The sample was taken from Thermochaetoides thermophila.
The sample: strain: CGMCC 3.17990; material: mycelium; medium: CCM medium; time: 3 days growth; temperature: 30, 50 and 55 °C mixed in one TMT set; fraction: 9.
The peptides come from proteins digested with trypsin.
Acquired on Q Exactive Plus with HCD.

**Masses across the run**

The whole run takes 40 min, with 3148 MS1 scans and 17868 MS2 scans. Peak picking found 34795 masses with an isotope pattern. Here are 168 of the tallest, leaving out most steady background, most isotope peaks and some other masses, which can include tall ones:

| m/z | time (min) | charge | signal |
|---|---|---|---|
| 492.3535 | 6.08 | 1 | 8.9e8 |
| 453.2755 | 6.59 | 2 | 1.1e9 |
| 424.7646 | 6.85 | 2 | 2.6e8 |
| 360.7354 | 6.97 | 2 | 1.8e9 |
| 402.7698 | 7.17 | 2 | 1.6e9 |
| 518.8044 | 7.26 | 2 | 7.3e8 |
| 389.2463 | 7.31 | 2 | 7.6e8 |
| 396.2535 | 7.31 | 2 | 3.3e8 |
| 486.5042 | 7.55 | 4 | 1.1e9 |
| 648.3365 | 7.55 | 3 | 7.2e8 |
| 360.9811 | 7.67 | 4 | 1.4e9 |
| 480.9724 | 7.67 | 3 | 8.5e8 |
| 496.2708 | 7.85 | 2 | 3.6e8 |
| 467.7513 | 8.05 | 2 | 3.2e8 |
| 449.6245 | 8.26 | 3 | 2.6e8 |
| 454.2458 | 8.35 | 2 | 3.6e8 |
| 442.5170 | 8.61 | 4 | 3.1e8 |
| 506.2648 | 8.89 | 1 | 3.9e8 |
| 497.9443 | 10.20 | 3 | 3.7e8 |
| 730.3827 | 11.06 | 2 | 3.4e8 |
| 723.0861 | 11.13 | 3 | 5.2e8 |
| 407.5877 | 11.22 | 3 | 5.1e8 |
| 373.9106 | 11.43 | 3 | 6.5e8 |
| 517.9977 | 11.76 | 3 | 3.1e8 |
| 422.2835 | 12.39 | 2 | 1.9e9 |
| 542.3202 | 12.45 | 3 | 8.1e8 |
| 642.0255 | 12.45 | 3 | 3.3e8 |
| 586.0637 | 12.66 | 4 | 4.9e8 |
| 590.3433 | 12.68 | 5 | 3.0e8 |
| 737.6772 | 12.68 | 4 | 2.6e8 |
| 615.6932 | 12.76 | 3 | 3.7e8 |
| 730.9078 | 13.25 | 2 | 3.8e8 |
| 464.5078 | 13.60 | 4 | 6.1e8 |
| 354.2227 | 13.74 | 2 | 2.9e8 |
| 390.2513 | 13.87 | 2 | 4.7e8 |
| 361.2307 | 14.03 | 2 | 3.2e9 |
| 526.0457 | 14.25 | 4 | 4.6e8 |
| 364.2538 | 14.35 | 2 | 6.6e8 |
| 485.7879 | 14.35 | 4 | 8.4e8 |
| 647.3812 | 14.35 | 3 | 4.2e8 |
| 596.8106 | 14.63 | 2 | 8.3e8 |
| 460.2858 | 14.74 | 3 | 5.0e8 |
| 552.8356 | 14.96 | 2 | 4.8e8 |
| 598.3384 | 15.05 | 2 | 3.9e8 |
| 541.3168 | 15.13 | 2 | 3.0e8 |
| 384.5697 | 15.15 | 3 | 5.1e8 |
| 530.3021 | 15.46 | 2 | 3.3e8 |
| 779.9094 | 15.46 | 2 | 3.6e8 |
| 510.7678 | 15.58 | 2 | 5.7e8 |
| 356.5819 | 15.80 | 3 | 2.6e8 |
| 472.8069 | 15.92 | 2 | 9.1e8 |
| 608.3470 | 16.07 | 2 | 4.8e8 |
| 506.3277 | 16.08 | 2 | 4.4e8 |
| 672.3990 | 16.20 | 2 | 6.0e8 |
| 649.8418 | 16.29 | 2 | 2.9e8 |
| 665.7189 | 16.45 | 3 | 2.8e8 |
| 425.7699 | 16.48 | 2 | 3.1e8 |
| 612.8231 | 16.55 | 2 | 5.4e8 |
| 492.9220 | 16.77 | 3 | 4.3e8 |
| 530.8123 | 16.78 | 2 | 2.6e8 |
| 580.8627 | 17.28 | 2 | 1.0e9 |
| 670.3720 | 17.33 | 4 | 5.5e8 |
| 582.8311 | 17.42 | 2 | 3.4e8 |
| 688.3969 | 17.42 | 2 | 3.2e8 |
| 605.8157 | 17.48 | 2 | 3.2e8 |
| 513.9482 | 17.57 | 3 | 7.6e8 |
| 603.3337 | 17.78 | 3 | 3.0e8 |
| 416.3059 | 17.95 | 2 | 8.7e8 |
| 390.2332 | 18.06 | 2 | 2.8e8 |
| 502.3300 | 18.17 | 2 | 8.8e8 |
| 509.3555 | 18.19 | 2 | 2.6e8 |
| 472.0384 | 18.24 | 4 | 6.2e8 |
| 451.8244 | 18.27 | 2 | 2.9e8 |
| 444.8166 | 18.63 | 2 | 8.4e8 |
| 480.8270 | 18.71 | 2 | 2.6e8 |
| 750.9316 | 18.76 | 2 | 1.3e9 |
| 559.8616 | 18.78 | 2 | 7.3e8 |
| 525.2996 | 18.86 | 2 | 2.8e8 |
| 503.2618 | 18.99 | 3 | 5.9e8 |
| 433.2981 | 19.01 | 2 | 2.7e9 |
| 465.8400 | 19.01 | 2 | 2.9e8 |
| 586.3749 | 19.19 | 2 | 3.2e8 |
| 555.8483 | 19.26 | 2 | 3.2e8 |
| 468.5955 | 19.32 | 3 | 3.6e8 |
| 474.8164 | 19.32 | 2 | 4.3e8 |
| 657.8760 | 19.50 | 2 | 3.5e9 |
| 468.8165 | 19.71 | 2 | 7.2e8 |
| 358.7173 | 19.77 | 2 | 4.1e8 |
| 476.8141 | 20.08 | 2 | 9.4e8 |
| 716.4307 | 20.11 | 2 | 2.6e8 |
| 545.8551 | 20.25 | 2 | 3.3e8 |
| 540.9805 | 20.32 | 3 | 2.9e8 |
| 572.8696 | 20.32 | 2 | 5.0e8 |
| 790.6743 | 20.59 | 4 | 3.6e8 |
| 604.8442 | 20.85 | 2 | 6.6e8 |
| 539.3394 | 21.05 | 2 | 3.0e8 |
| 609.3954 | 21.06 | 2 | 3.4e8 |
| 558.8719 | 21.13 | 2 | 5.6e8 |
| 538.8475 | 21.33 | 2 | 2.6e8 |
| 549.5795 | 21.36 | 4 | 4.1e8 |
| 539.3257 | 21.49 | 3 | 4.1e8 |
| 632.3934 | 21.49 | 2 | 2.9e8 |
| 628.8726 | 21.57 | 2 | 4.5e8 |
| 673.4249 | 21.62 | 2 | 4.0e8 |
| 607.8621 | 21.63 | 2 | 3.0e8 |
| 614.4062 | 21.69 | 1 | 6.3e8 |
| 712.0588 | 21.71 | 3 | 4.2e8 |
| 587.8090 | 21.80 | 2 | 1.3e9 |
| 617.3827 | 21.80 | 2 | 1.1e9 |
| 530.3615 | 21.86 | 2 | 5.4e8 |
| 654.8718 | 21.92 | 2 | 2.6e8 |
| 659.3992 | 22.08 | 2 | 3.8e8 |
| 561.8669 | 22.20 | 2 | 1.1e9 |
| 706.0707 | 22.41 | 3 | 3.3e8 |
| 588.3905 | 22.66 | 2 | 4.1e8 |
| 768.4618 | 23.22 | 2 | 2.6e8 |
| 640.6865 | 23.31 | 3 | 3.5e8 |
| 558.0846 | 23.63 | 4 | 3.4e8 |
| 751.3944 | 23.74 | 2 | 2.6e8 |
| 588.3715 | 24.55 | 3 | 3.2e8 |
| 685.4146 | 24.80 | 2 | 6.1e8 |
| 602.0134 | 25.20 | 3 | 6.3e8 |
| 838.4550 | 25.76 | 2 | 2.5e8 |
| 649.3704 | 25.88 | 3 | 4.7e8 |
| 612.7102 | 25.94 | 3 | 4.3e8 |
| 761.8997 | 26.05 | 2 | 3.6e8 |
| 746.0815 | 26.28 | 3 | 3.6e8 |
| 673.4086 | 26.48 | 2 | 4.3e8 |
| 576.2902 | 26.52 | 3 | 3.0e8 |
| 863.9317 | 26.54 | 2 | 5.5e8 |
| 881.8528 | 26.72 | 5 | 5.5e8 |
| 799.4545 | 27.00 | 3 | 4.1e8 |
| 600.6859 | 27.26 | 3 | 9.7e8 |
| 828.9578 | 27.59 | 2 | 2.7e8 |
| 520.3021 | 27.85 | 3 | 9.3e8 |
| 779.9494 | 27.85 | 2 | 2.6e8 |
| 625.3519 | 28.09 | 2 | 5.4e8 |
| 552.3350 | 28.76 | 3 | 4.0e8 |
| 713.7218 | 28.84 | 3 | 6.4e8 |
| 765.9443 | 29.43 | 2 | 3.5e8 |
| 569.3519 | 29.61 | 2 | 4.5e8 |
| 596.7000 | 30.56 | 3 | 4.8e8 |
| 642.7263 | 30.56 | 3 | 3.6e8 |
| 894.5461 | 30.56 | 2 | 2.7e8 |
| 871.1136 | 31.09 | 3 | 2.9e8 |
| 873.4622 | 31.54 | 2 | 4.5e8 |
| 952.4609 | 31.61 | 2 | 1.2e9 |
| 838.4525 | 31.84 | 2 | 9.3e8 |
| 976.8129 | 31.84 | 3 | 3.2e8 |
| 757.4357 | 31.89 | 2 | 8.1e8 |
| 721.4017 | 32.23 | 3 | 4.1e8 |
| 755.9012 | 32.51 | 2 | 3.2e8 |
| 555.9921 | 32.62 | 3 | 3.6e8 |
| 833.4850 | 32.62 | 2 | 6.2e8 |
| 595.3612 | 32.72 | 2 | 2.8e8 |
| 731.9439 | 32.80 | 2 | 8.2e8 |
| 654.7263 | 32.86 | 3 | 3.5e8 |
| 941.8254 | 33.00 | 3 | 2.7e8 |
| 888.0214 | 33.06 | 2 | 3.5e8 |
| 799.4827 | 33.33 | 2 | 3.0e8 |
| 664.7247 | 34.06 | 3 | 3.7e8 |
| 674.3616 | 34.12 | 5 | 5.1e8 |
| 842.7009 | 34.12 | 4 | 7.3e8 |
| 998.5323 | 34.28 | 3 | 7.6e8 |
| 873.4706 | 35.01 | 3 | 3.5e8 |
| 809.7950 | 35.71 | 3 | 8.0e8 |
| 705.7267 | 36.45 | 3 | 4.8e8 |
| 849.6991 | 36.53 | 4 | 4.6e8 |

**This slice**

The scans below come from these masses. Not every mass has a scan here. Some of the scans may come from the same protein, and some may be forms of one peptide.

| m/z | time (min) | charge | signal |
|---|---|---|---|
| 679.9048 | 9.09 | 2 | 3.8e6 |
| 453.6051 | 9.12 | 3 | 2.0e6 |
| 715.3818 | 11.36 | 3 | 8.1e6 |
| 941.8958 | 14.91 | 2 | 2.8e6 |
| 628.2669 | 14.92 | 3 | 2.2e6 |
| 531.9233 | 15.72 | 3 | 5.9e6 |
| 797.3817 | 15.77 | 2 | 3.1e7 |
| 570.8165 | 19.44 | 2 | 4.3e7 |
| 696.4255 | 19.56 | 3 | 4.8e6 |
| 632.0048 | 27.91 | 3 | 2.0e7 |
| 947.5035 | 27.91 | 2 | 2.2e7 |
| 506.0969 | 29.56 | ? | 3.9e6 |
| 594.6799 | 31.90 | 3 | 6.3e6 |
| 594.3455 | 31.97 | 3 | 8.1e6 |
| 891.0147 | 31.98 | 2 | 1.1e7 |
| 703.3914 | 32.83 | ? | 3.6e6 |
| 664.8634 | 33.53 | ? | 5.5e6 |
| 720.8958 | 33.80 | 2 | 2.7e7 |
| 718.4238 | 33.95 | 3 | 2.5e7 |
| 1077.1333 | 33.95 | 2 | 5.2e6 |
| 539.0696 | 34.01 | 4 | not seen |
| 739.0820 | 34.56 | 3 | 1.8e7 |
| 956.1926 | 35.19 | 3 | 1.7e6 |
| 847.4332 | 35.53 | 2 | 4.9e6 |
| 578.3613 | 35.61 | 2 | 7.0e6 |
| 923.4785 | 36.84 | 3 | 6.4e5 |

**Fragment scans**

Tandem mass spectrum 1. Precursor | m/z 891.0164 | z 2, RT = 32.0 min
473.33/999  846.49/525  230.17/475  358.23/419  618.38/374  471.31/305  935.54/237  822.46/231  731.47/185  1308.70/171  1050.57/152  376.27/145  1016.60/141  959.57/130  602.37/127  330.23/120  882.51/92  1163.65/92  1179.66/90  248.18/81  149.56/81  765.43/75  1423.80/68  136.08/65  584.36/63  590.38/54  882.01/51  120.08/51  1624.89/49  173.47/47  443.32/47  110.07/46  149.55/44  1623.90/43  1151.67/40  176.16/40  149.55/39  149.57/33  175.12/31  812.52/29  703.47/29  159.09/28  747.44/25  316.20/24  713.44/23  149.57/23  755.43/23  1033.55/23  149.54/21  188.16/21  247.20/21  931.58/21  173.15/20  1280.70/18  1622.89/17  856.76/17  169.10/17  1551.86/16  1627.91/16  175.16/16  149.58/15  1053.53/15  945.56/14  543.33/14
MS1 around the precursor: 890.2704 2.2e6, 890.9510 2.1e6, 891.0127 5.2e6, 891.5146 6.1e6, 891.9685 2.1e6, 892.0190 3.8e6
Top hit: (+229.16)-QLFIDLGYEPK(+229.16) - 0.99
From: Guanine nucleotide exchange factor synembryn-like protein (CTHT_0058870, G0SCZ0, Chaetomium thermophilum)
Labelled peaks: 120.08 = Imm-F | 136.08 = Imm-Y | 230.17 = cleaved tag | 330.23 = a1 | 358.23 = b1 | 376.27 = y1 | 443.32 = a2 | 471.31 = b2 | 473.33 = y2 | 584.36 = y3-H2O | 590.38 = a3 | 602.37 = y3 | 618.38 = b3 | 703.47 = a4 | 731.47 = b4 | 765.43 = y4 | 822.46 = y5 | 846.49 = b5 | 882.01 = precursor-H2O++ | 882.51 = precursor-NH3++ | 931.58 = a6 | 935.54 = y6 | 959.57 = b6 | 1016.60 = b7 | 1033.55 = y7-NH3 | 1050.57 = y7 | 1151.67 = a8 | 1163.65 = y8 | 1179.66 = b8 | 1280.70 = a9 | 1308.70 = b9 | 1423.80 = y10

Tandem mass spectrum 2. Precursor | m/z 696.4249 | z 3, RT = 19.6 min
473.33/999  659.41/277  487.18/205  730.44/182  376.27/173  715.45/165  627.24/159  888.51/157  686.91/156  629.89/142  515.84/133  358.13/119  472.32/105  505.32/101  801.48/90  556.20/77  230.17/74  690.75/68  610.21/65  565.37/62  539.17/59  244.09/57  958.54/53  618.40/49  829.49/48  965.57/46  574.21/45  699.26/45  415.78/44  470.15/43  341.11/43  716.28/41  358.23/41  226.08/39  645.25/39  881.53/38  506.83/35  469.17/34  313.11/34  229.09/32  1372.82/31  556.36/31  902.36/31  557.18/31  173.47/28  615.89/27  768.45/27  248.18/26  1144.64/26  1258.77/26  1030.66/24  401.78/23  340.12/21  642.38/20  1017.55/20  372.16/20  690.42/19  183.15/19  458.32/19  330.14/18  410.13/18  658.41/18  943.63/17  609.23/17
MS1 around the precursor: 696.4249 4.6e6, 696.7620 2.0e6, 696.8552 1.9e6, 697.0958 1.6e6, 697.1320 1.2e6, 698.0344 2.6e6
Top hit: (+229.16)-K(+229.16)SGVISVENPIEK(+229.16) - 0.99
From: Guanine nucleotide exchange factor synembryn-like protein (CTHT_0058870, G0SCZ0, Chaetomium thermophilum)
Labelled peaks: 230.17 = cleaved tag | 358.23 = y4++ | 376.27 = y1 | 415.78 = b4++ | 472.32 = b5++ | 505.32 = y2 | 506.83 = b6-H2O++ | 515.84 = b6++ | 556.36 = b7-H2O++ | 565.37 = b7++ | 618.40 = y3 | 629.89 = b8++ | 686.91 = b9++ | 690.42 = precursor-H2O+++ | 690.75 = precursor-NH3+++ | 715.45 = y4 | 829.49 = y5 | 943.63 = b5 | 958.54 = y6 | 1030.66 = b6 | 1144.64 = y8 | 1258.77 = b8 | 1372.82 = b9

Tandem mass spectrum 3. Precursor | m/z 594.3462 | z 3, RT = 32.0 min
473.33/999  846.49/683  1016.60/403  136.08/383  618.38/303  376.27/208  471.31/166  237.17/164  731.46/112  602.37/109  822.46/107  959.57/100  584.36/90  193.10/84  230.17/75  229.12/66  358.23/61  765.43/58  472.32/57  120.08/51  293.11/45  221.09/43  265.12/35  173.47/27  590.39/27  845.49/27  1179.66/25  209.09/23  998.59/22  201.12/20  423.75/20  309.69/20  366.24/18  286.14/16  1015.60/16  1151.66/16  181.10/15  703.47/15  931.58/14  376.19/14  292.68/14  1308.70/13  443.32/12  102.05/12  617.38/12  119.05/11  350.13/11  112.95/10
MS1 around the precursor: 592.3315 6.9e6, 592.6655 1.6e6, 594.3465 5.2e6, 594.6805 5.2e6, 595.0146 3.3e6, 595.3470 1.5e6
The same neutral mass as scan 1, in a different charge state and at about the same time. The peaks in common include that scan's b7, b8, b9, y1, y2, y3, y4 and y5.
Top hit: (+229.16)-QLFIDLGYEPK(+229.16) - 0.99
From: Guanine nucleotide exchange factor synembryn-like protein (CTHT_0058870, G0SCZ0, Chaetomium thermophilum)
Labelled peaks: 102.05 = Imm-E | 120.08 = Imm-F | 136.08 = Imm-Y | 193.10 = internal-GY-CO | 201.12 = internal-ID-CO | 221.09 = internal-GY | 229.12 = internal-ID | 230.17 = cleaved tag | 237.17 = y2++ | 265.12 = internal-YE-CO | 286.14 = internal-DLG | 292.68 = y3-H2O++ | 293.11 = internal-YE | 350.13 = internal-GYE | 358.23 = b1 | 376.19 = internal-FID | 376.27 = y1 | 443.32 = a2 | 471.31 = b2 | 473.33 = y2 | 584.36 = y3-H2O | 590.39 = a3 | 602.37 = y3 | 618.38 = b3 | 703.47 = a4 | 731.46 = b4 | 765.43 = y4 | 822.46 = y5 | 846.49 = b5 | 931.58 = a6 | 959.57 = b6 | 998.59 = b7-H2O | 1016.60 = b7 | 1151.66 = a8 | 1179.66 = b8 | 1308.70 = b9

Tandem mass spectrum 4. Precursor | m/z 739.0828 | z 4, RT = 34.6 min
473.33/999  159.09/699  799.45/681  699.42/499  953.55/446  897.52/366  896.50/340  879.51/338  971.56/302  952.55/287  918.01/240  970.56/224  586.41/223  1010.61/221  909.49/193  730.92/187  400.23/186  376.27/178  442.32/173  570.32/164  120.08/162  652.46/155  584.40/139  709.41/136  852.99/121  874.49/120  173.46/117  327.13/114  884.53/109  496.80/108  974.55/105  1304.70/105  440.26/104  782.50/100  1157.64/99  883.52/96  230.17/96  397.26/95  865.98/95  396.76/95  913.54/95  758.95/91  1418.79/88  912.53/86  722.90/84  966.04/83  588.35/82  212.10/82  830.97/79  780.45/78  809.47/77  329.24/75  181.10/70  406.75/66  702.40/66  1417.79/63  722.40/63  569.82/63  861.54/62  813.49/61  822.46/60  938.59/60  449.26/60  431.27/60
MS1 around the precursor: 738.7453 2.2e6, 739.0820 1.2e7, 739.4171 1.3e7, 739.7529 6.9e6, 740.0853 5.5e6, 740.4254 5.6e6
Top hit: none found
Some peaks fit a peptide that may have been co-isolated: (+229.16)-VIPLC(+57.02)ASWFLPNDPK(+229.16), 3+, precursor 739.08. Ions: 376.27 = y1 | 442.32 = b2 | 473.33 = y2 | 588.35 = y3 | 652.46 = b4 | 702.40 = y4 | 799.45 = y5 | 883.52 = b6 | 912.53 = y6 | 970.56 = b7

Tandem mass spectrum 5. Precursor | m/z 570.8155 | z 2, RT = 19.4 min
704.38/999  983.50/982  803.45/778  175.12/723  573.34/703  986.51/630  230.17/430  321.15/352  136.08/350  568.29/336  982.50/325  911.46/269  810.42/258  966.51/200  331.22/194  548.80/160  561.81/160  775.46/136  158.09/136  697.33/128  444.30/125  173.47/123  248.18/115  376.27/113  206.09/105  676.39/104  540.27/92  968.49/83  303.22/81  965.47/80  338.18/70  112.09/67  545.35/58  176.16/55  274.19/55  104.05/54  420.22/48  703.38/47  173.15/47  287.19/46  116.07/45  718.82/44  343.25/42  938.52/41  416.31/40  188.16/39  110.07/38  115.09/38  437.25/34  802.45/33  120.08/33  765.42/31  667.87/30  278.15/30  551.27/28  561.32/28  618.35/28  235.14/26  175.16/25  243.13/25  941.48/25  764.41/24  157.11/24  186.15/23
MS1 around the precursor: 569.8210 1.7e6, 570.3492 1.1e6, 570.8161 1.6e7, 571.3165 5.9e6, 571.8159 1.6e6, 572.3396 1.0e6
Top hit: (+229.16)-TIEMVYR - 0.99
From: Cysteine synthase 1 (CTHT_0069910, G0SHG2, Chaetomium thermophilum)
Labelled peaks: 104.05 = Imm-M | 112.09 = Imm-R-NH3 | 136.08 = Imm-Y | 157.11 = y1-H2O | 158.09 = y1-NH3 | 175.12 = y1 | 230.17 = cleaved tag | 243.13 = internal-IE | 303.22 = a1 | 321.15 = y2-NH3 | 331.22 = b1 | 338.18 = y2 | 416.31 = a2 | 420.22 = y3-NH3 | 437.25 = y3 | 444.30 = b2 | 545.35 = a3 | 551.27 = y4-NH3 | 561.81 = precursor-H2O++ | 568.29 = y4 | 573.34 = b3 | 676.39 = a4 | 697.33 = y5 | 704.38 = b4 | 775.46 = a5 | 803.45 = b5 | 810.42 = y6 | 938.52 = a6 | 966.51 = b6

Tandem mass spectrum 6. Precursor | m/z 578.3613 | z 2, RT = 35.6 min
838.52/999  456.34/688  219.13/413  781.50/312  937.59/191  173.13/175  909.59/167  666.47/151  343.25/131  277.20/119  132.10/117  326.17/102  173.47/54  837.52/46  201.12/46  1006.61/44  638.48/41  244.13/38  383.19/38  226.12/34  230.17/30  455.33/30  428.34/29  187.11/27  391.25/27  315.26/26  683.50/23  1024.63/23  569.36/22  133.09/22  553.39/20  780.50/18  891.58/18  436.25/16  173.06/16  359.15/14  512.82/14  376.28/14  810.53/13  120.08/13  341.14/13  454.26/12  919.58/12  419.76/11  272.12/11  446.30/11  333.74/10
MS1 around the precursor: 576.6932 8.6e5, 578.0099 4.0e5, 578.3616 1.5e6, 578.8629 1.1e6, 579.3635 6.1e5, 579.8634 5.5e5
Top hit: (+229.16)-LLPLDGVSI - 0.99
From: Zinc-finger domain-containing protein (CTHT_0014920, G0S1V1, Chaetomium thermophilum)
Labelled peaks: 132.10 = y1 | 173.06 = internal-DG | 187.11 = internal-VS | 201.12 = y2-H2O | 219.13 = y2 | 226.12 = internal-GVS-H2O | 230.17 = cleaved tag | 244.13 = internal-GVS | 272.12 = internal-DGV | 315.26 = a1 | 326.17 = internal-PLD | 343.25 = b1 | 359.15 = internal-DGVS | 383.19 = internal-PLDG | 428.34 = a2 | 456.34 = b2 | 553.39 = b3 | 569.36 = precursor-H2O++ | 638.48 = a4 | 666.47 = b4 | 781.50 = b5 | 810.53 = a6 | 838.52 = b6 | 909.59 = a7 | 919.58 = b7-H2O | 937.59 = b7 | 1006.61 = b8-H2O | 1024.63 = b8

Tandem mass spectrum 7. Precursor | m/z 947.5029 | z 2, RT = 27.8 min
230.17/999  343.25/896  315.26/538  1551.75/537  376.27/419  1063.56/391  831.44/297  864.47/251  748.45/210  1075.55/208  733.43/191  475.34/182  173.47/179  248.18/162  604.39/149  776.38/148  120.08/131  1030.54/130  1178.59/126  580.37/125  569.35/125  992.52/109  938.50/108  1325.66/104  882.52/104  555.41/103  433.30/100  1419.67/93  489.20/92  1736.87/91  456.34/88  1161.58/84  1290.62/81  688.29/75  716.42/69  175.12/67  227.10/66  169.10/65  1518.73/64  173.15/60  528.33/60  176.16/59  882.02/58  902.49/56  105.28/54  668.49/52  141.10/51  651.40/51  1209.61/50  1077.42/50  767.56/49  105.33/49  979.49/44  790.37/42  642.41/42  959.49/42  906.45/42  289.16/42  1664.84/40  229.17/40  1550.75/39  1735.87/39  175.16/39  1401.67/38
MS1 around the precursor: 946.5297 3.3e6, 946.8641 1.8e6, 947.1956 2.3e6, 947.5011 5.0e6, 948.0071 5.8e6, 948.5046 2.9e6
Top hit: (+229.16)-LPEFDAQMEEVK(+229.16) - 0.99
From: Homoserine dehydrogenase (CTHT_0043810, G0S8X8, Chaetomium thermophilum)
Labelled peaks: 120.08 = Imm-F | 227.10 = internal-PE | 230.17 = cleaved tag | 315.26 = a1 | 343.25 = b1 | 376.27 = y1 | 475.34 = y2 | 489.20 = internal-PEFD | 569.35 = b3 | 604.39 = y3 | 688.29 = internal-PEFDAQ | 716.42 = b4 | 733.43 = y4 | 776.38 = y11++ | 831.44 = b5 | 864.47 = y5 | 902.49 = b6 | 938.50 = precursor-H2O++ | 992.52 = y6 | 1030.54 = b7 | 1063.56 = y7 | 1161.58 = b8 | 1178.59 = y8 | 1290.62 = b9 | 1325.66 = y9 | 1419.67 = b10 | 1518.73 = b11 | 1551.75 = y11

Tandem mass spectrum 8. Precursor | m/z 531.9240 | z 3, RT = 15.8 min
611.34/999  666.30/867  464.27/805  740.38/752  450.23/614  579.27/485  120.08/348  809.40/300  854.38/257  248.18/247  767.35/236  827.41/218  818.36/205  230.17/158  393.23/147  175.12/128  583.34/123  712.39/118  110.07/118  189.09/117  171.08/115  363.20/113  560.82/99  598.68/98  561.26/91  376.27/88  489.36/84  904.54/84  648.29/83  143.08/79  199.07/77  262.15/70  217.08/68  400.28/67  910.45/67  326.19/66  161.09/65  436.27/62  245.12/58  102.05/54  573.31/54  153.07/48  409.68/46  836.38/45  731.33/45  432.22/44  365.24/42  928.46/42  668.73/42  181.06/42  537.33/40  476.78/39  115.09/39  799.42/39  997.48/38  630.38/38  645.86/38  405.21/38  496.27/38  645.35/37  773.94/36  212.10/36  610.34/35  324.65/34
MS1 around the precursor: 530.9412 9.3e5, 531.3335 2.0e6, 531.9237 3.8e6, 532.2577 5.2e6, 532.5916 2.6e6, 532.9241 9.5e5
Top hit: (+229.16)-YAFESTSESTSR - 0.99
From: Guanine nucleotide exchange factor synembryn-like protein (CTHT_0058870, G0SCZ0, Chaetomium thermophilum)
Labelled peaks: 102.05 = Imm-E | 120.08 = Imm-F | 161.09 = internal-ST-CO | 171.08 = internal-ST-H2O | 175.12 = y1 | 189.09 = internal-ST | 199.07 = internal-ES-H2O | 217.08 = internal-ES | 230.17 = cleaved tag | 245.12 = y2-NH3 | 262.15 = y2 | 324.65 = y6-H2O++ | 363.20 = y3 | 365.24 = a1 | 393.23 = b1 | 432.22 = y4-H2O | 436.27 = a2 | 450.23 = y4 | 464.27 = b2 | 561.26 = y5-H2O | 579.27 = y5 | 583.34 = a3 | 611.34 = b3 | 648.29 = y6-H2O | 666.30 = y6 | 712.39 = a4 | 740.38 = b4 | 767.35 = y7 | 799.42 = a5 | 809.40 = b5-H2O | 827.41 = b5 | 836.38 = y8-H2O | 854.38 = y8 | 910.45 = b6-H2O | 928.46 = b6 | 997.48 = b7-H2O

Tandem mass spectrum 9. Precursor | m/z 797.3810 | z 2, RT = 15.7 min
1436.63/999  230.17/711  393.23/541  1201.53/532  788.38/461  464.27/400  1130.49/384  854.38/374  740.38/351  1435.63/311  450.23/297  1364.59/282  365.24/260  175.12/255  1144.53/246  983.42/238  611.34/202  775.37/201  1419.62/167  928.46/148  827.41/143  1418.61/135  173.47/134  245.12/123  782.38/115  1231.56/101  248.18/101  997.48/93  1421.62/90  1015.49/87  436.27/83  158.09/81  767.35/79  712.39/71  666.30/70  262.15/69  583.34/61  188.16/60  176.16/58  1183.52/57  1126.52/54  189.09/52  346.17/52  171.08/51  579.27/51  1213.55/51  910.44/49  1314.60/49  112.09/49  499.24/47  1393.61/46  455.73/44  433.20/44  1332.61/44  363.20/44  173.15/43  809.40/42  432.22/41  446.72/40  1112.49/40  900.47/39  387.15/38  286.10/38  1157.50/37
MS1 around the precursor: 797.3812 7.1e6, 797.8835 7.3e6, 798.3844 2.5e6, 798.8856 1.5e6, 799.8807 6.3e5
The same neutral mass as scan 8, in a different charge state and at about the same time. The peaks in common include scan 8's y1, y2, y3, y4, y5, y6, y7 and y8.
Top hit: (+229.16)-YAFESTSESTSR - 0.99
From: Guanine nucleotide exchange factor synembryn-like protein (CTHT_0058870, G0SCZ0, Chaetomium thermophilum)
Labelled peaks: 112.09 = Imm-R-NH3 | 158.09 = y1-NH3 | 171.08 = internal-ST-H2O | 175.12 = y1 | 189.09 = internal-ST | 230.17 = cleaved tag | 245.12 = y2-NH3 | 262.15 = y2 | 346.17 = y3-NH3 | 363.20 = y3 | 365.24 = a1 | 393.23 = b1 | 432.22 = y4-H2O | 433.20 = y4-NH3 | 436.27 = a2 | 450.23 = y4 | 464.27 = b2 | 579.27 = y5 | 583.34 = a3 | 611.34 = b3 | 666.30 = y6 | 712.39 = a4 | 740.38 = b4 | 767.35 = y7 | 788.38 = precursor-H2O++ | 809.40 = b5-H2O | 827.41 = b5 | 854.38 = y8 | 900.47 = a6 | 910.44 = b6-H2O | 928.46 = b6 | 983.42 = y9 | 997.48 = b7-H2O | 1015.49 = b7 | 1112.49 = y10-H2O | 1126.52 = b8-H2O | 1130.49 = y10 | 1144.53 = b8 | 1183.52 = y11-H2O | 1201.53 = y11 | 1213.55 = b9-H2O | 1231.56 = b9 | 1314.60 = b10-H2O | 1332.61 = b10

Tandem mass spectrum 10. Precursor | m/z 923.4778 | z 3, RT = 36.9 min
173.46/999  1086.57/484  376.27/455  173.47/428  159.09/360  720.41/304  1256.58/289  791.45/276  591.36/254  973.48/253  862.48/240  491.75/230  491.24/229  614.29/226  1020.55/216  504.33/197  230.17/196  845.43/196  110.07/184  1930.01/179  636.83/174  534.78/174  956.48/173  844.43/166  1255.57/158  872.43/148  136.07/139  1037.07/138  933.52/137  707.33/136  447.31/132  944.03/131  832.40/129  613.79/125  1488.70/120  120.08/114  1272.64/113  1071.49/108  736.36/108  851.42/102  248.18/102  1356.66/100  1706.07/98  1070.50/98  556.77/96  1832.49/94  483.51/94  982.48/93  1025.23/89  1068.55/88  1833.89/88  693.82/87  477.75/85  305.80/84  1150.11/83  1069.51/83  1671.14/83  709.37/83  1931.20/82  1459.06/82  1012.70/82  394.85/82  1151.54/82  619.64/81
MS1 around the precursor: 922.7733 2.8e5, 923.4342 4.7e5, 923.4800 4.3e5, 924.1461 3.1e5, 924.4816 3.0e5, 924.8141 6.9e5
Top hit: (+229.16)-AFSSSYTLWTDIFSAAAESGAK(+229.16) - 0.99
From: Homoserine dehydrogenase (CTHT_0043810, G0S8X8, Chaetomium thermophilum)
Labelled peaks: 120.08 = Imm-F | 136.07 = Imm-Y | 159.09 = Imm-W | 230.17 = cleaved tag | 376.27 = y1 | 447.31 = y2 | 504.33 = y3 | 591.36 = y4 | 709.37 = b5 | 720.41 = y5 | 791.45 = y6 | 862.48 = y7 | 872.43 = b6 | 933.52 = y8 | 973.48 = b7 | 1020.55 = y9 | 1068.55 = b8-H2O | 1086.57 = b8 | 1272.64 = b9 | 1488.70 = b11

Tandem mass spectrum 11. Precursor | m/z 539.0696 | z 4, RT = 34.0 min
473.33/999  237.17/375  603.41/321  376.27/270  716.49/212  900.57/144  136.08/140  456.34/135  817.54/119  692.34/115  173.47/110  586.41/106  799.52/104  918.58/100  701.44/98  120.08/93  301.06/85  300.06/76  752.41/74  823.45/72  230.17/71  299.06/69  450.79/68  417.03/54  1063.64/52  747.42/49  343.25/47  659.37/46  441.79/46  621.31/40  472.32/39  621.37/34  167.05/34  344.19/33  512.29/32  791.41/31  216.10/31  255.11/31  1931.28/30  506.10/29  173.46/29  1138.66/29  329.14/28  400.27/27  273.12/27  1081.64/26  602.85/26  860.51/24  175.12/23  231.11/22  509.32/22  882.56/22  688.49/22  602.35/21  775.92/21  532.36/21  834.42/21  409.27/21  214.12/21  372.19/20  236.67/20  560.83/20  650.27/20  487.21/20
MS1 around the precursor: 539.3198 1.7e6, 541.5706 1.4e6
Top hit: (+229.16)-LIFLTTYGTNVDLPK(+229.16) - 0.99
From: Guanine nucleotide exchange factor synembryn-like protein (CTHT_0058870, G0SCZ0, Chaetomium thermophilum)
Labelled peaks: 120.08 = Imm-F | 136.08 = Imm-Y | 214.12 = internal-NV | 216.10 = internal-TN | 230.17 = cleaved tag | 237.17 = y2++ | 255.11 = internal-GTN-H2O | 273.12 = internal-GTN | 329.14 = internal-NVD | 343.25 = b1 | 372.19 = internal-GTNV | 376.27 = y1 | 456.34 = b2 | 473.33 = y2 | 586.41 = y3 | 603.41 = b3 | 688.49 = a4 | 701.44 = y4 | 716.49 = b4 | 799.52 = b5-H2O | 817.54 = b5 | 900.57 = b6-H2O | 918.58 = b6 | 1063.64 = b7-H2O | 1081.64 = b7 | 1138.66 = b8

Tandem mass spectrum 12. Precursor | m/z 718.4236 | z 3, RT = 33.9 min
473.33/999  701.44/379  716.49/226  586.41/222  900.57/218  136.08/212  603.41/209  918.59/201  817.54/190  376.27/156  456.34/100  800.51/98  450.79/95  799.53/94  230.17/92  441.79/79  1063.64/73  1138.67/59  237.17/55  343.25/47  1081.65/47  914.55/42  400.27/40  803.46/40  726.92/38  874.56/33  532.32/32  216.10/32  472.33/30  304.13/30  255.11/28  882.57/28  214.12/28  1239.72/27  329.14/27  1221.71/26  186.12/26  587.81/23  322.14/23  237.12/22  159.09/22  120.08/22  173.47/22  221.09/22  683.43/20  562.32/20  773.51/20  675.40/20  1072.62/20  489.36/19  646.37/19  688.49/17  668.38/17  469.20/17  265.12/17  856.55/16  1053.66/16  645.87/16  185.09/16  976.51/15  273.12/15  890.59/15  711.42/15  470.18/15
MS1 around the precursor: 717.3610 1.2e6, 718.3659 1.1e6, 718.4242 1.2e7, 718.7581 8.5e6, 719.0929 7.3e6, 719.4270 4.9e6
Same neutral mass as scan 11, at another charge and at about the same time. The peaks in common include scan 11's b6, b7, b8, y1, y2, y2++, y3 and y4.
Top hit: (+229.16)-LIFLTTYGTNVDLPK(+229.16) - 0.99
From: Guanine nucleotide exchange factor synembryn-like protein (CTHT_0058870, G0SCZ0, Chaetomium thermophilum)
Labelled peaks: 120.08 = Imm-F | 136.08 = Imm-Y | 186.12 = internal-NV-CO | 214.12 = internal-NV | 216.10 = internal-TN | 221.09 = internal-YG | 230.17 = cleaved tag | 237.12 = internal-TY-CO | 237.17 = y2++ | 255.11 = internal-GTN-H2O | 265.12 = internal-TY | 273.12 = internal-GTN | 304.13 = internal-TYG-H2O | 322.14 = internal-TYG | 329.14 = internal-NVD | 343.25 = b1 | 376.27 = y1 | 456.34 = b2 | 473.33 = y2 | 586.41 = y3 | 603.41 = b3 | 683.43 = y4-H2O | 688.49 = a4 | 701.44 = y4 | 716.49 = b4 | 799.53 = b5-H2O | 800.51 = y5 | 817.54 = b5 | 890.59 = a6 | 900.57 = b6-H2O | 914.55 = y6 | 918.59 = b6 | 1063.64 = b7-H2O | 1072.62 = y8 | 1081.65 = b7 | 1138.67 = b8 | 1221.71 = b9-H2O | 1239.72 = b9

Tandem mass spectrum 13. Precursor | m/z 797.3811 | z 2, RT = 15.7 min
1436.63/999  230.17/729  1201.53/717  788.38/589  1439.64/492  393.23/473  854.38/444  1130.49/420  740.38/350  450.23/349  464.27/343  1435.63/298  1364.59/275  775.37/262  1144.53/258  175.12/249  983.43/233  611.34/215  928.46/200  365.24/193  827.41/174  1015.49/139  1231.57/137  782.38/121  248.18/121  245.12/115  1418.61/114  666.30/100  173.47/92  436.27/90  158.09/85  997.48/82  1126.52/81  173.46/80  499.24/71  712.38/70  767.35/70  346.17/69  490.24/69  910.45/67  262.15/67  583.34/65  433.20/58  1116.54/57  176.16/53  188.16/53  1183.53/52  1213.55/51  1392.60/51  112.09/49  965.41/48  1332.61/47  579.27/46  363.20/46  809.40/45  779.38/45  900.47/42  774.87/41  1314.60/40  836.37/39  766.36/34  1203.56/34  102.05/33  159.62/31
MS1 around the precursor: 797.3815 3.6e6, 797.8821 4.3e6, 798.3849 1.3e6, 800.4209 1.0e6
The same precursor as scan 9 and at about the same time. Recurring here: that scan's y4, y5, y6, y7, y8, y9, y10 and y11.
Top hit: (+229.16)-YAFESTSESTSR - 0.99
From: Guanine nucleotide exchange factor synembryn-like protein (CTHT_0058870, G0SCZ0, Chaetomium thermophilum)
Labelled peaks: 102.05 = Imm-E | 112.09 = Imm-R-NH3 | 158.09 = y1-NH3 | 175.12 = y1 | 230.17 = cleaved tag | 245.12 = y2-NH3 | 262.15 = y2 | 346.17 = y3-NH3 | 363.20 = y3 | 365.24 = a1 | 393.23 = b1 | 433.20 = y4-NH3 | 436.27 = a2 | 450.23 = y4 | 464.27 = b2 | 579.27 = y5 | 583.34 = a3 | 611.34 = b3 | 666.30 = y6 | 712.38 = a4 | 740.38 = b4 | 767.35 = y7 | 788.38 = precursor-H2O++ | 809.40 = b5-H2O | 827.41 = b5 | 836.37 = y8-H2O | 854.38 = y8 | 900.47 = a6 | 910.45 = b6-H2O | 928.46 = b6 | 965.41 = y9-H2O | 983.43 = y9 | 997.48 = b7-H2O | 1015.49 = b7 | 1116.54 = a8 | 1126.52 = b8-H2O | 1130.49 = y10 | 1144.53 = b8 | 1183.53 = y11-H2O | 1201.53 = y11 | 1213.55 = b9-H2O | 1231.57 = b9 | 1314.60 = b10-H2O | 1332.61 = b10

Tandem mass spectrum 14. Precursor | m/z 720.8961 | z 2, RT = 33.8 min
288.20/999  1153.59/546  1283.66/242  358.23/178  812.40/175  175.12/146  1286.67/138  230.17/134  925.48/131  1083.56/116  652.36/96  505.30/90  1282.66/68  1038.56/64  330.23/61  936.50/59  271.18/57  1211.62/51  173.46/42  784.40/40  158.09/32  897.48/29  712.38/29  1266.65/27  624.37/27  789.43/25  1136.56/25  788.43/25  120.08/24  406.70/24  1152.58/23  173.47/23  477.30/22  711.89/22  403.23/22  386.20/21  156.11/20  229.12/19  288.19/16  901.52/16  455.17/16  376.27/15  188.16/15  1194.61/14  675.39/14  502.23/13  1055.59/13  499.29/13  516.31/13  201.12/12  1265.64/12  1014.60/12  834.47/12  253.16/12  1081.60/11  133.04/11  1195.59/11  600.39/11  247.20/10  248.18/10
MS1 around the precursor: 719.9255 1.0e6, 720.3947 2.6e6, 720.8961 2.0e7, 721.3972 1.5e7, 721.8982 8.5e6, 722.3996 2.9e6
Top hit: (+229.16)-QFFC(+57.02)ILDLR - 0.99
From: Nucleoporin NUP152 (NUP152, G0SDP9, Chaetomium thermophilum)
Labelled peaks: 120.08 = Imm-F | 133.04 = Imm-C(cam) | 158.09 = y1-NH3 | 175.12 = y1 | 201.12 = internal-LD-CO | 229.12 = internal-LD | 230.17 = cleaved tag | 271.18 = y2-NH3 | 288.20 = y2 | 330.23 = a1 | 358.23 = b1 | 386.20 = y3-NH3 | 403.23 = y3 | 455.17 = internal-FFC(+57.02) | 477.30 = a2 | 499.29 = y4-NH3 | 502.23 = internal-C(+57.02)ILD | 505.30 = b2 | 516.31 = y4 | 624.37 = a3 | 652.36 = b3 | 711.89 = precursor-H2O++ | 712.38 = precursor-NH3++ | 784.40 = a4 | 789.43 = y6 | 812.40 = b4 | 897.48 = a5 | 925.48 = b5 | 936.50 = y7 | 1038.56 = b6 | 1083.56 = y8 | 1136.56 = b7-NH3 | 1153.59 = b7

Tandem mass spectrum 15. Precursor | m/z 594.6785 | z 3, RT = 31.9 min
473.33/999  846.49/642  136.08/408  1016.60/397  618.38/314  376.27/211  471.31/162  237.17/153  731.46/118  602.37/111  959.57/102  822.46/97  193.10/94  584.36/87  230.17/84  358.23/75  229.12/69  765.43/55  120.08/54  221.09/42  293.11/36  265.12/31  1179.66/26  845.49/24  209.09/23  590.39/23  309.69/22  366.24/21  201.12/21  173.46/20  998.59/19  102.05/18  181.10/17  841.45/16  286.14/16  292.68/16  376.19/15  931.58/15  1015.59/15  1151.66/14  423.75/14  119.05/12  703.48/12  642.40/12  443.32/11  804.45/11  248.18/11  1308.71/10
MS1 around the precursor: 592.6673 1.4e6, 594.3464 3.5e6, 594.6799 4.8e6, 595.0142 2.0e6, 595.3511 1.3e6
Top hit: (+229.16)-QLFIDLGYEPK(+229.16) as its M+1 isotope - 0.99
From: Guanine nucleotide exchange factor synembryn-like protein (CTHT_0058870, G0SCZ0, Chaetomium thermophilum)
Labelled peaks: 102.05 = Imm-E | 120.08 = Imm-F | 136.08 = Imm-Y | 193.10 = internal-GY-CO | 201.12 = internal-ID-CO | 221.09 = internal-GY | 229.12 = internal-ID | 230.17 = cleaved tag | 237.17 = y2++ | 265.12 = internal-YE-CO | 286.14 = internal-DLG | 292.68 = y3-H2O++ | 293.11 = internal-YE | 358.23 = b1 | 376.19 = internal-FID | 376.27 = y1 | 443.32 = a2 | 471.31 = b2 | 473.33 = y2 | 584.36 = y3-H2O | 590.39 = a3 | 602.37 = y3 | 618.38 = b3 | 731.46 = b4 | 765.43 = y4 | 804.45 = y5-H2O | 822.46 = y5 | 846.49 = b5 | 931.58 = a6 | 959.57 = b6 | 998.59 = b7-H2O | 1016.60 = b7 | 1151.66 = a8 | 1179.66 = b8 | 1308.71 = b9

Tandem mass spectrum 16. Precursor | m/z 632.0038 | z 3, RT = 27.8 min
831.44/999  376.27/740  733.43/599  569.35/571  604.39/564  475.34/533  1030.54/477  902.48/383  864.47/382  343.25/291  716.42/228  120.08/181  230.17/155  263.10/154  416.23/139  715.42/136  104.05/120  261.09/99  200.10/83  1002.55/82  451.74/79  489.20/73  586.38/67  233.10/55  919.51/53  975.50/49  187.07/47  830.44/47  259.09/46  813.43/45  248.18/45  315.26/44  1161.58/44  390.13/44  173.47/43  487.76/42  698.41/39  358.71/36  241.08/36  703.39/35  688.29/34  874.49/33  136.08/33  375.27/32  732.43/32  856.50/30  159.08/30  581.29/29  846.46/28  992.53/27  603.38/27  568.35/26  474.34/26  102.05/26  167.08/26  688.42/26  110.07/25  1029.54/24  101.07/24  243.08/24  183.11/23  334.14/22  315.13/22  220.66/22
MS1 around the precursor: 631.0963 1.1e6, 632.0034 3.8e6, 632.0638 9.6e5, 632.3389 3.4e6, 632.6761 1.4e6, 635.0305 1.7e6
Same neutral mass as scan 7, in a different charge state and at about the same time. The peaks in common include that scan's b7, b8, y1, y2, y3, y4, y5 and y6.
Top hit: (+229.16)-LPEFDAQMEEVK(+229.16) - 0.99
From: Homoserine dehydrogenase (CTHT_0043810, G0S8X8, Chaetomium thermophilum)
Labelled peaks: 101.07 = Imm-Q | 102.05 = Imm-E | 104.05 = Imm-M | 120.08 = Imm-F | 159.08 = internal-DA-CO | 187.07 = internal-DA | 200.10 = internal-AQ | 230.17 = cleaved tag | 233.10 = internal-ME-CO | 241.08 = internal-EE-H2O | 243.08 = internal-ME-H2O | 259.09 = internal-EE | 261.09 = internal-ME | 263.10 = internal-FD | 315.13 = internal-DAQ | 315.26 = a1 | 334.14 = internal-FDA | 343.25 = b1 | 376.27 = y1 | 390.13 = internal-MEE | 475.34 = y2 | 487.76 = y6-H2O++ | 489.20 = internal-PEFD | 569.35 = b3 | 586.38 = y3-H2O | 604.39 = y3 | 688.29 = internal-PEFDAQ | 688.42 = a4 | 698.41 = b4-H2O | 715.42 = y4-H2O | 716.42 = b4 | 733.43 = y4 | 813.43 = b5-H2O | 831.44 = b5 | 846.46 = y5-H2O | 864.47 = y5 | 874.49 = a6 | 902.48 = b6 | 975.50 = y6-NH3 | 992.53 = y6 | 1002.55 = a7 | 1030.54 = b7 | 1161.58 = b8

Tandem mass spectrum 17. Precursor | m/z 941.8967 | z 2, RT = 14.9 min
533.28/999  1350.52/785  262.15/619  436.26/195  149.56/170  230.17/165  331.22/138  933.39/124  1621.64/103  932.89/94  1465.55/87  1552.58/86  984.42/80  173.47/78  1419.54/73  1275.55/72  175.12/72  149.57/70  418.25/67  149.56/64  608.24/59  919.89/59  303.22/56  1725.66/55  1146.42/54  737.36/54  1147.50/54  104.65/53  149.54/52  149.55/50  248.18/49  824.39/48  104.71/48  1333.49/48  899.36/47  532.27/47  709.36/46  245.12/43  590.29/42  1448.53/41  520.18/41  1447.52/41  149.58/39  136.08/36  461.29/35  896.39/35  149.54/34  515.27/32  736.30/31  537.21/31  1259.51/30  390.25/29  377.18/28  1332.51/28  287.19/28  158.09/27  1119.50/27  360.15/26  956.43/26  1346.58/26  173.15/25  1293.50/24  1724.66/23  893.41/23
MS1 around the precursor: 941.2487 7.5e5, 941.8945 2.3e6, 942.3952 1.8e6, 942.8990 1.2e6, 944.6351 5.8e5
Top hit: (+229.16)-TSN(+0.98)GFSC(+57.02)YQAC(+57.02)DSR - 0.99
From: tRNA pseudouridine synthase 1 (CTHT_0021520, G0S3J9, Chaetomium thermophilum)
Labelled peaks: 136.08 = Imm-Y | 158.09 = y1-NH3 | 175.12 = y1 | 230.17 = cleaved tag | 245.12 = y2-NH3 | 262.15 = y2 | 303.22 = a1 | 331.22 = b1 | 360.15 = y3-NH3 | 377.18 = y3 | 390.25 = a2 | 418.25 = b2 | 515.27 = b3-H2O | 520.18 = y4-NH3 | 533.28 = b3 | 537.21 = y4 | 590.29 = b4 | 608.24 = y5 | 736.30 = y6 | 737.36 = b5 | 824.39 = b6 | 899.36 = y7 | 932.89 = precursor-H2O++ | 933.39 = precursor-NH3++ | 956.43 = a7 | 984.42 = b7 | 1119.50 = a8 | 1146.42 = y9 | 1147.50 = b8 | 1275.55 = b9 | 1293.50 = y10 | 1332.51 = y11-H2O | 1333.49 = y11-NH3 | 1346.58 = b10 | 1350.52 = y11 | 1447.52 = y12-H2O | 1448.53 = y12-H2O 13C | 1465.55 = y12 | 1552.58 = y13 | 1621.64 = b12

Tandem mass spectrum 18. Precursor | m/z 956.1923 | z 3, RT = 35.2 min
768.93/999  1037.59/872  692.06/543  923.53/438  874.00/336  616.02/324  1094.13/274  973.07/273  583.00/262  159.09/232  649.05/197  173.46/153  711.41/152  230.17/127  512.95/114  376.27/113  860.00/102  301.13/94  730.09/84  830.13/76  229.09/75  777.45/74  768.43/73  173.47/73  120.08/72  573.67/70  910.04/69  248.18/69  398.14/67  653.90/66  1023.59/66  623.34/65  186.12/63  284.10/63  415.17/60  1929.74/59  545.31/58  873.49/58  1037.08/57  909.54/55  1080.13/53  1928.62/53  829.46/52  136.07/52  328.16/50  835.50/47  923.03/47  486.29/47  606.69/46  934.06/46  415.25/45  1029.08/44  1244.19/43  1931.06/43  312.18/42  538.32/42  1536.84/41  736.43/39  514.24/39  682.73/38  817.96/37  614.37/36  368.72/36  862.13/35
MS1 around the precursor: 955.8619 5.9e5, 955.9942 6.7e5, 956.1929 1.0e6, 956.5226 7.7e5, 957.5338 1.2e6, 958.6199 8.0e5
Top hit: no reliable match

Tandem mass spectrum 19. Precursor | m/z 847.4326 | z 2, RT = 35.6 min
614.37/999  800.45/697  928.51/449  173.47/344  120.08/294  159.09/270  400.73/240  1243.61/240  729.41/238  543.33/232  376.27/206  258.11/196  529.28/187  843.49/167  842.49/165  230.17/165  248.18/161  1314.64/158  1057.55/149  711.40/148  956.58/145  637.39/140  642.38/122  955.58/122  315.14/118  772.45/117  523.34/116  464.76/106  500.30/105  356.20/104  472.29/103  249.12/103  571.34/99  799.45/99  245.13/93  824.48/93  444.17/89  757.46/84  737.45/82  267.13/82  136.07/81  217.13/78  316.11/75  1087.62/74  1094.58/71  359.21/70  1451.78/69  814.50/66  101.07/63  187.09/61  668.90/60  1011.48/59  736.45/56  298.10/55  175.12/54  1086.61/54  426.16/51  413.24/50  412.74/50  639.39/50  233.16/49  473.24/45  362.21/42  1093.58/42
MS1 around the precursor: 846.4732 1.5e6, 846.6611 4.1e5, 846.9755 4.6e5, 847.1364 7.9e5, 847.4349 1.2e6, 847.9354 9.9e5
Top hit: (+229.16)-EIAAWQEADALFT - 0.99
From: Mediator of RNA polymerase II transcription subunit 7 (CTHT_0064270, G0SEM4, Chaetomium thermophilum)
Labelled peaks: 101.07 = Imm-Q | 120.08 = Imm-F | 159.09 = Imm-W | 230.17 = cleaved tag | 249.12 = y2-H2O | 258.11 = internal-QE | 267.13 = y2 | 298.10 = internal-EAD-H2O | 315.14 = internal-WQ | 316.11 = internal-EAD | 359.21 = b1 | 362.21 = y3-H2O | 444.17 = internal-QEAD | 472.29 = b2 | 543.33 = b3 | 614.37 = b4 | 772.45 = a5 | 800.45 = b5 | 928.51 = b6 | 1057.55 = b7 | 1243.61 = b9 | 1314.64 = b10
Another precursor seems to contribute: (+229.16)-AAGAAASLIMPFLDNQVNFK(+229.16), 3+, precursor 846.14. Ions: 376.27 = y1 | 500.30 = b4 | 523.34 = y2 | 571.34 = b5 | 637.39 = y3 | 642.38 = b6 | 729.41 = b7 | 736.45 = y4 | 842.49 = b8 | 955.58 = b9 | 1086.61 = b10 | 1093.58 = y7

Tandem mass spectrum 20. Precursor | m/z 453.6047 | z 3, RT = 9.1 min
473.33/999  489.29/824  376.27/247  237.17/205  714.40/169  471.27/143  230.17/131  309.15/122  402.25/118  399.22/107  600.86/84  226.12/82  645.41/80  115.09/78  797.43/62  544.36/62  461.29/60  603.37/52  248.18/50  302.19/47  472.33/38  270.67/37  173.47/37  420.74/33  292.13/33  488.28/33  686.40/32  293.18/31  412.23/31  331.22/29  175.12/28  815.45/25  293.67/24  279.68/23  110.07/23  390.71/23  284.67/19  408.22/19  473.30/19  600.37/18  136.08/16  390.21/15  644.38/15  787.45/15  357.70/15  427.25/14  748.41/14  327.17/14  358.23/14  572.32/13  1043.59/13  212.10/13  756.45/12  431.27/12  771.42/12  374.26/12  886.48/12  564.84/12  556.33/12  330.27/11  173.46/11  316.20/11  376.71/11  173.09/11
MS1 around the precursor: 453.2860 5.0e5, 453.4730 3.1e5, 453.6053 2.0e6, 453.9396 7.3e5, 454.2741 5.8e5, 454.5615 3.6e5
Top hit: (+229.16)-TASPQTAPK(+229.16) - 0.99
From: Nucleoporin NUP152 (NUP152, G0SDP9, Chaetomium thermophilum)
Labelled peaks: 173.09 = internal-TA | 226.12 = internal-PQ | 230.17 = cleaved tag | 237.17 = y2++ | 309.15 = internal-PQT-H2O | 327.17 = internal-PQT | 331.22 = b1 | 374.26 = a2 | 376.27 = y1 | 402.25 = b2 | 427.25 = y6-NH3++ | 461.29 = a3 | 471.27 = b3-H2O | 473.33 = y2 | 489.29 = b3 | 544.36 = y3 | 645.41 = y4 | 686.40 = a5 | 714.40 = b5 | 756.45 = y5-NH3 | 787.45 = a6 | 797.43 = b6-H2O | 815.45 = b6 | 886.48 = b7

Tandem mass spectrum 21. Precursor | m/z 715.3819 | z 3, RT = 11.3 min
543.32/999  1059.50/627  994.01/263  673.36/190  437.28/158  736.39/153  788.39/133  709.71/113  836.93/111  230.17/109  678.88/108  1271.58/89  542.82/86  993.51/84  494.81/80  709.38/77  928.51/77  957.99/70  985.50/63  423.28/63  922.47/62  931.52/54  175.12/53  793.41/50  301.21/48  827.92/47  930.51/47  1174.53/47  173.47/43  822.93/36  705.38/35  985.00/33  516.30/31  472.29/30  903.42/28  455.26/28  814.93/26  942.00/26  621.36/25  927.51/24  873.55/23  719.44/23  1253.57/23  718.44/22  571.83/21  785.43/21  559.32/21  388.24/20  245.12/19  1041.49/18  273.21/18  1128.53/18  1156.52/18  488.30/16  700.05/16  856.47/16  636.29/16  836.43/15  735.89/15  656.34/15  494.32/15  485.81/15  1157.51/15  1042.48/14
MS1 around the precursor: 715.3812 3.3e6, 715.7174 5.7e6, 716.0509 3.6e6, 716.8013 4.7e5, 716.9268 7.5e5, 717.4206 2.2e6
Top hit: (+229.16)-ASQK(+229.16)PN(+0.98)GVDDNSPISR - 0.99
From: Putative GATA zinc finger protein (CTHT_0039030, G0S3V6, Chaetomium thermophilum)
Labelled peaks: 175.12 = y1 | 230.17 = cleaved tag | 245.12 = y2-NH3 | 273.21 = a1 | 301.21 = b1 | 388.24 = b2 | 437.28 = b4++ | 455.26 = y4-NH3 | 472.29 = y4 | 485.81 = b5++ | 488.30 = a3 | 516.30 = b3 | 543.32 = b6++ | 559.32 = y5 | 571.83 = b7++ | 621.36 = b8++ | 636.29 = y12++ | 656.34 = y6-NH3 | 673.36 = y6 | 678.88 = b9++ | 709.38 = precursor-H2O+++ | 709.71 = precursor-NH3+++ | 736.39 = b10++ | 788.39 = y7 | 793.41 = b11++ | 814.93 = y13++ | 827.92 = b12-H2O++ | 836.93 = b12++ | 873.55 = b4 | 903.42 = y8 | 922.47 = y15++ | 942.00 = b14++ | 1041.49 = y10-H2O | 1042.48 = y10-NH3 | 1059.50 = y10 | 1156.52 = y11-H2O | 1157.51 = y11-NH3 | 1174.53 = y11 | 1253.57 = y12-H2O | 1271.58 = y12

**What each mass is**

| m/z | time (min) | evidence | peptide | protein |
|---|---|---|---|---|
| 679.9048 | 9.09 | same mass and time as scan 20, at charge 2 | (+229.16)-TASPQTAPK(+229.16) | NUP152 |
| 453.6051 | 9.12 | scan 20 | (+229.16)-TASPQTAPK(+229.16) | NUP152 |
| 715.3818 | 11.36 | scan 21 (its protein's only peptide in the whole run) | (+229.16)-ASQK(+229.16)PN(+0.98)GVDDNSPISR | Putative GATA zinc finger protein (G0S3V6) (rests on one peptide) |
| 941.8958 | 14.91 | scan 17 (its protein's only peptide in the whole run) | (+229.16)-TSN(+0.98)GFSC(+57.02)YQAC(+57.02)DSR | tRNA pseudouridine synthase 1 (G0S3J9) (rests on one peptide) |
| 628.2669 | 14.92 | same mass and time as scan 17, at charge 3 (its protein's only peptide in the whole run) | (+229.16)-TSN(+0.98)GFSC(+57.02)YQAC(+57.02)DSR | tRNA pseudouridine synthase 1 (G0S3J9) (rests on one peptide) |
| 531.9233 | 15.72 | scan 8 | (+229.16)-YAFESTSESTSR | Guanine nucleotide exchange factor synembryn-like protein (G0SCZ0) |
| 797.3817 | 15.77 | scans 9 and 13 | (+229.16)-YAFESTSESTSR | Guanine nucleotide exchange factor synembryn-like protein (G0SCZ0) |
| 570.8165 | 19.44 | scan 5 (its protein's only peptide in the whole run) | (+229.16)-TIEMVYR | Cysteine synthase 1 (G0SHG2) (rests on one peptide) |
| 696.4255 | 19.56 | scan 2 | (+229.16)-K(+229.16)SGVISVENPIEK(+229.16) | Guanine nucleotide exchange factor synembryn-like protein (G0SCZ0) |
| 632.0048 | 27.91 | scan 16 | (+229.16)-LPEFDAQMEEVK(+229.16) | Homoserine dehydrogenase (G0S8X8) |
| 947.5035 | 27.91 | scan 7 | (+229.16)-LPEFDAQMEEVK(+229.16) | Homoserine dehydrogenase (G0S8X8) |
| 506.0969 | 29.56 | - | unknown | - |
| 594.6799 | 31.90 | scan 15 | (+229.16)-QLFIDLGYEPK(+229.16) as its M+1 isotope | Guanine nucleotide exchange factor synembryn-like protein (G0SCZ0) |
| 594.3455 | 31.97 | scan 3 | (+229.16)-QLFIDLGYEPK(+229.16) | Guanine nucleotide exchange factor synembryn-like protein (G0SCZ0) |
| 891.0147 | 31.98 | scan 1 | (+229.16)-QLFIDLGYEPK(+229.16) | Guanine nucleotide exchange factor synembryn-like protein (G0SCZ0) |
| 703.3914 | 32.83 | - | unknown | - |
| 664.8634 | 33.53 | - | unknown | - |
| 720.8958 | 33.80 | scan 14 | (+229.16)-QFFC(+57.02)ILDLR | NUP152 |
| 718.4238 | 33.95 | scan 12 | (+229.16)-LIFLTTYGTNVDLPK(+229.16) | Guanine nucleotide exchange factor synembryn-like protein (G0SCZ0) |
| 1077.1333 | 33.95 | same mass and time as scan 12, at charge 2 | (+229.16)-LIFLTTYGTNVDLPK(+229.16) | Guanine nucleotide exchange factor synembryn-like protein (G0SCZ0) |
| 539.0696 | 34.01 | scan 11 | (+229.16)-LIFLTTYGTNVDLPK(+229.16) | Guanine nucleotide exchange factor synembryn-like protein (G0SCZ0) |
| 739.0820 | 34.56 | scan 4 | unknown | - |
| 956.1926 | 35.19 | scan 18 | unknown | - |
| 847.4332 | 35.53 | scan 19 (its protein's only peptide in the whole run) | (+229.16)-EIAAWQEADALFT | Mediator of RNA polymerase II transcription subunit 7 (G0SEM4) (rests on one peptide) |
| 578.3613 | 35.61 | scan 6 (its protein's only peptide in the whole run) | (+229.16)-LLPLDGVSI | Zinc-finger domain-containing protein (G0S1V1) (rests on one peptide) |
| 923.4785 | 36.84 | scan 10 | (+229.16)-AFSSSYTLWTDIFSAAAESGAK(+229.16) | Homoserine dehydrogenase (G0S8X8) |

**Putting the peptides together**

- Scans 1, 2, 3, 8, 9, 11, 12, 13 and 15: 4 peptides of Guanine nucleotide exchange factor synembryn-like protein (CTHT_0058870, G0SCZ0, Chaetomium thermophilum). These scans cover residues 40-51, 69-79, 98-112 and 433-445 of its 463 residues.
- Scans 7, 10 and 16: 2 peptides of Homoserine dehydrogenase (CTHT_0043810, G0S8X8, Chaetomium thermophilum). These scans cover residues 122-143 and 269-280 of its 366 residues.
- Scans 14 and 20: 2 peptides of Nucleoporin NUP152 (NUP152, G0SDP9, Chaetomium thermophilum). These scans cover residues 271-279 and 434-442 of its 1463 residues.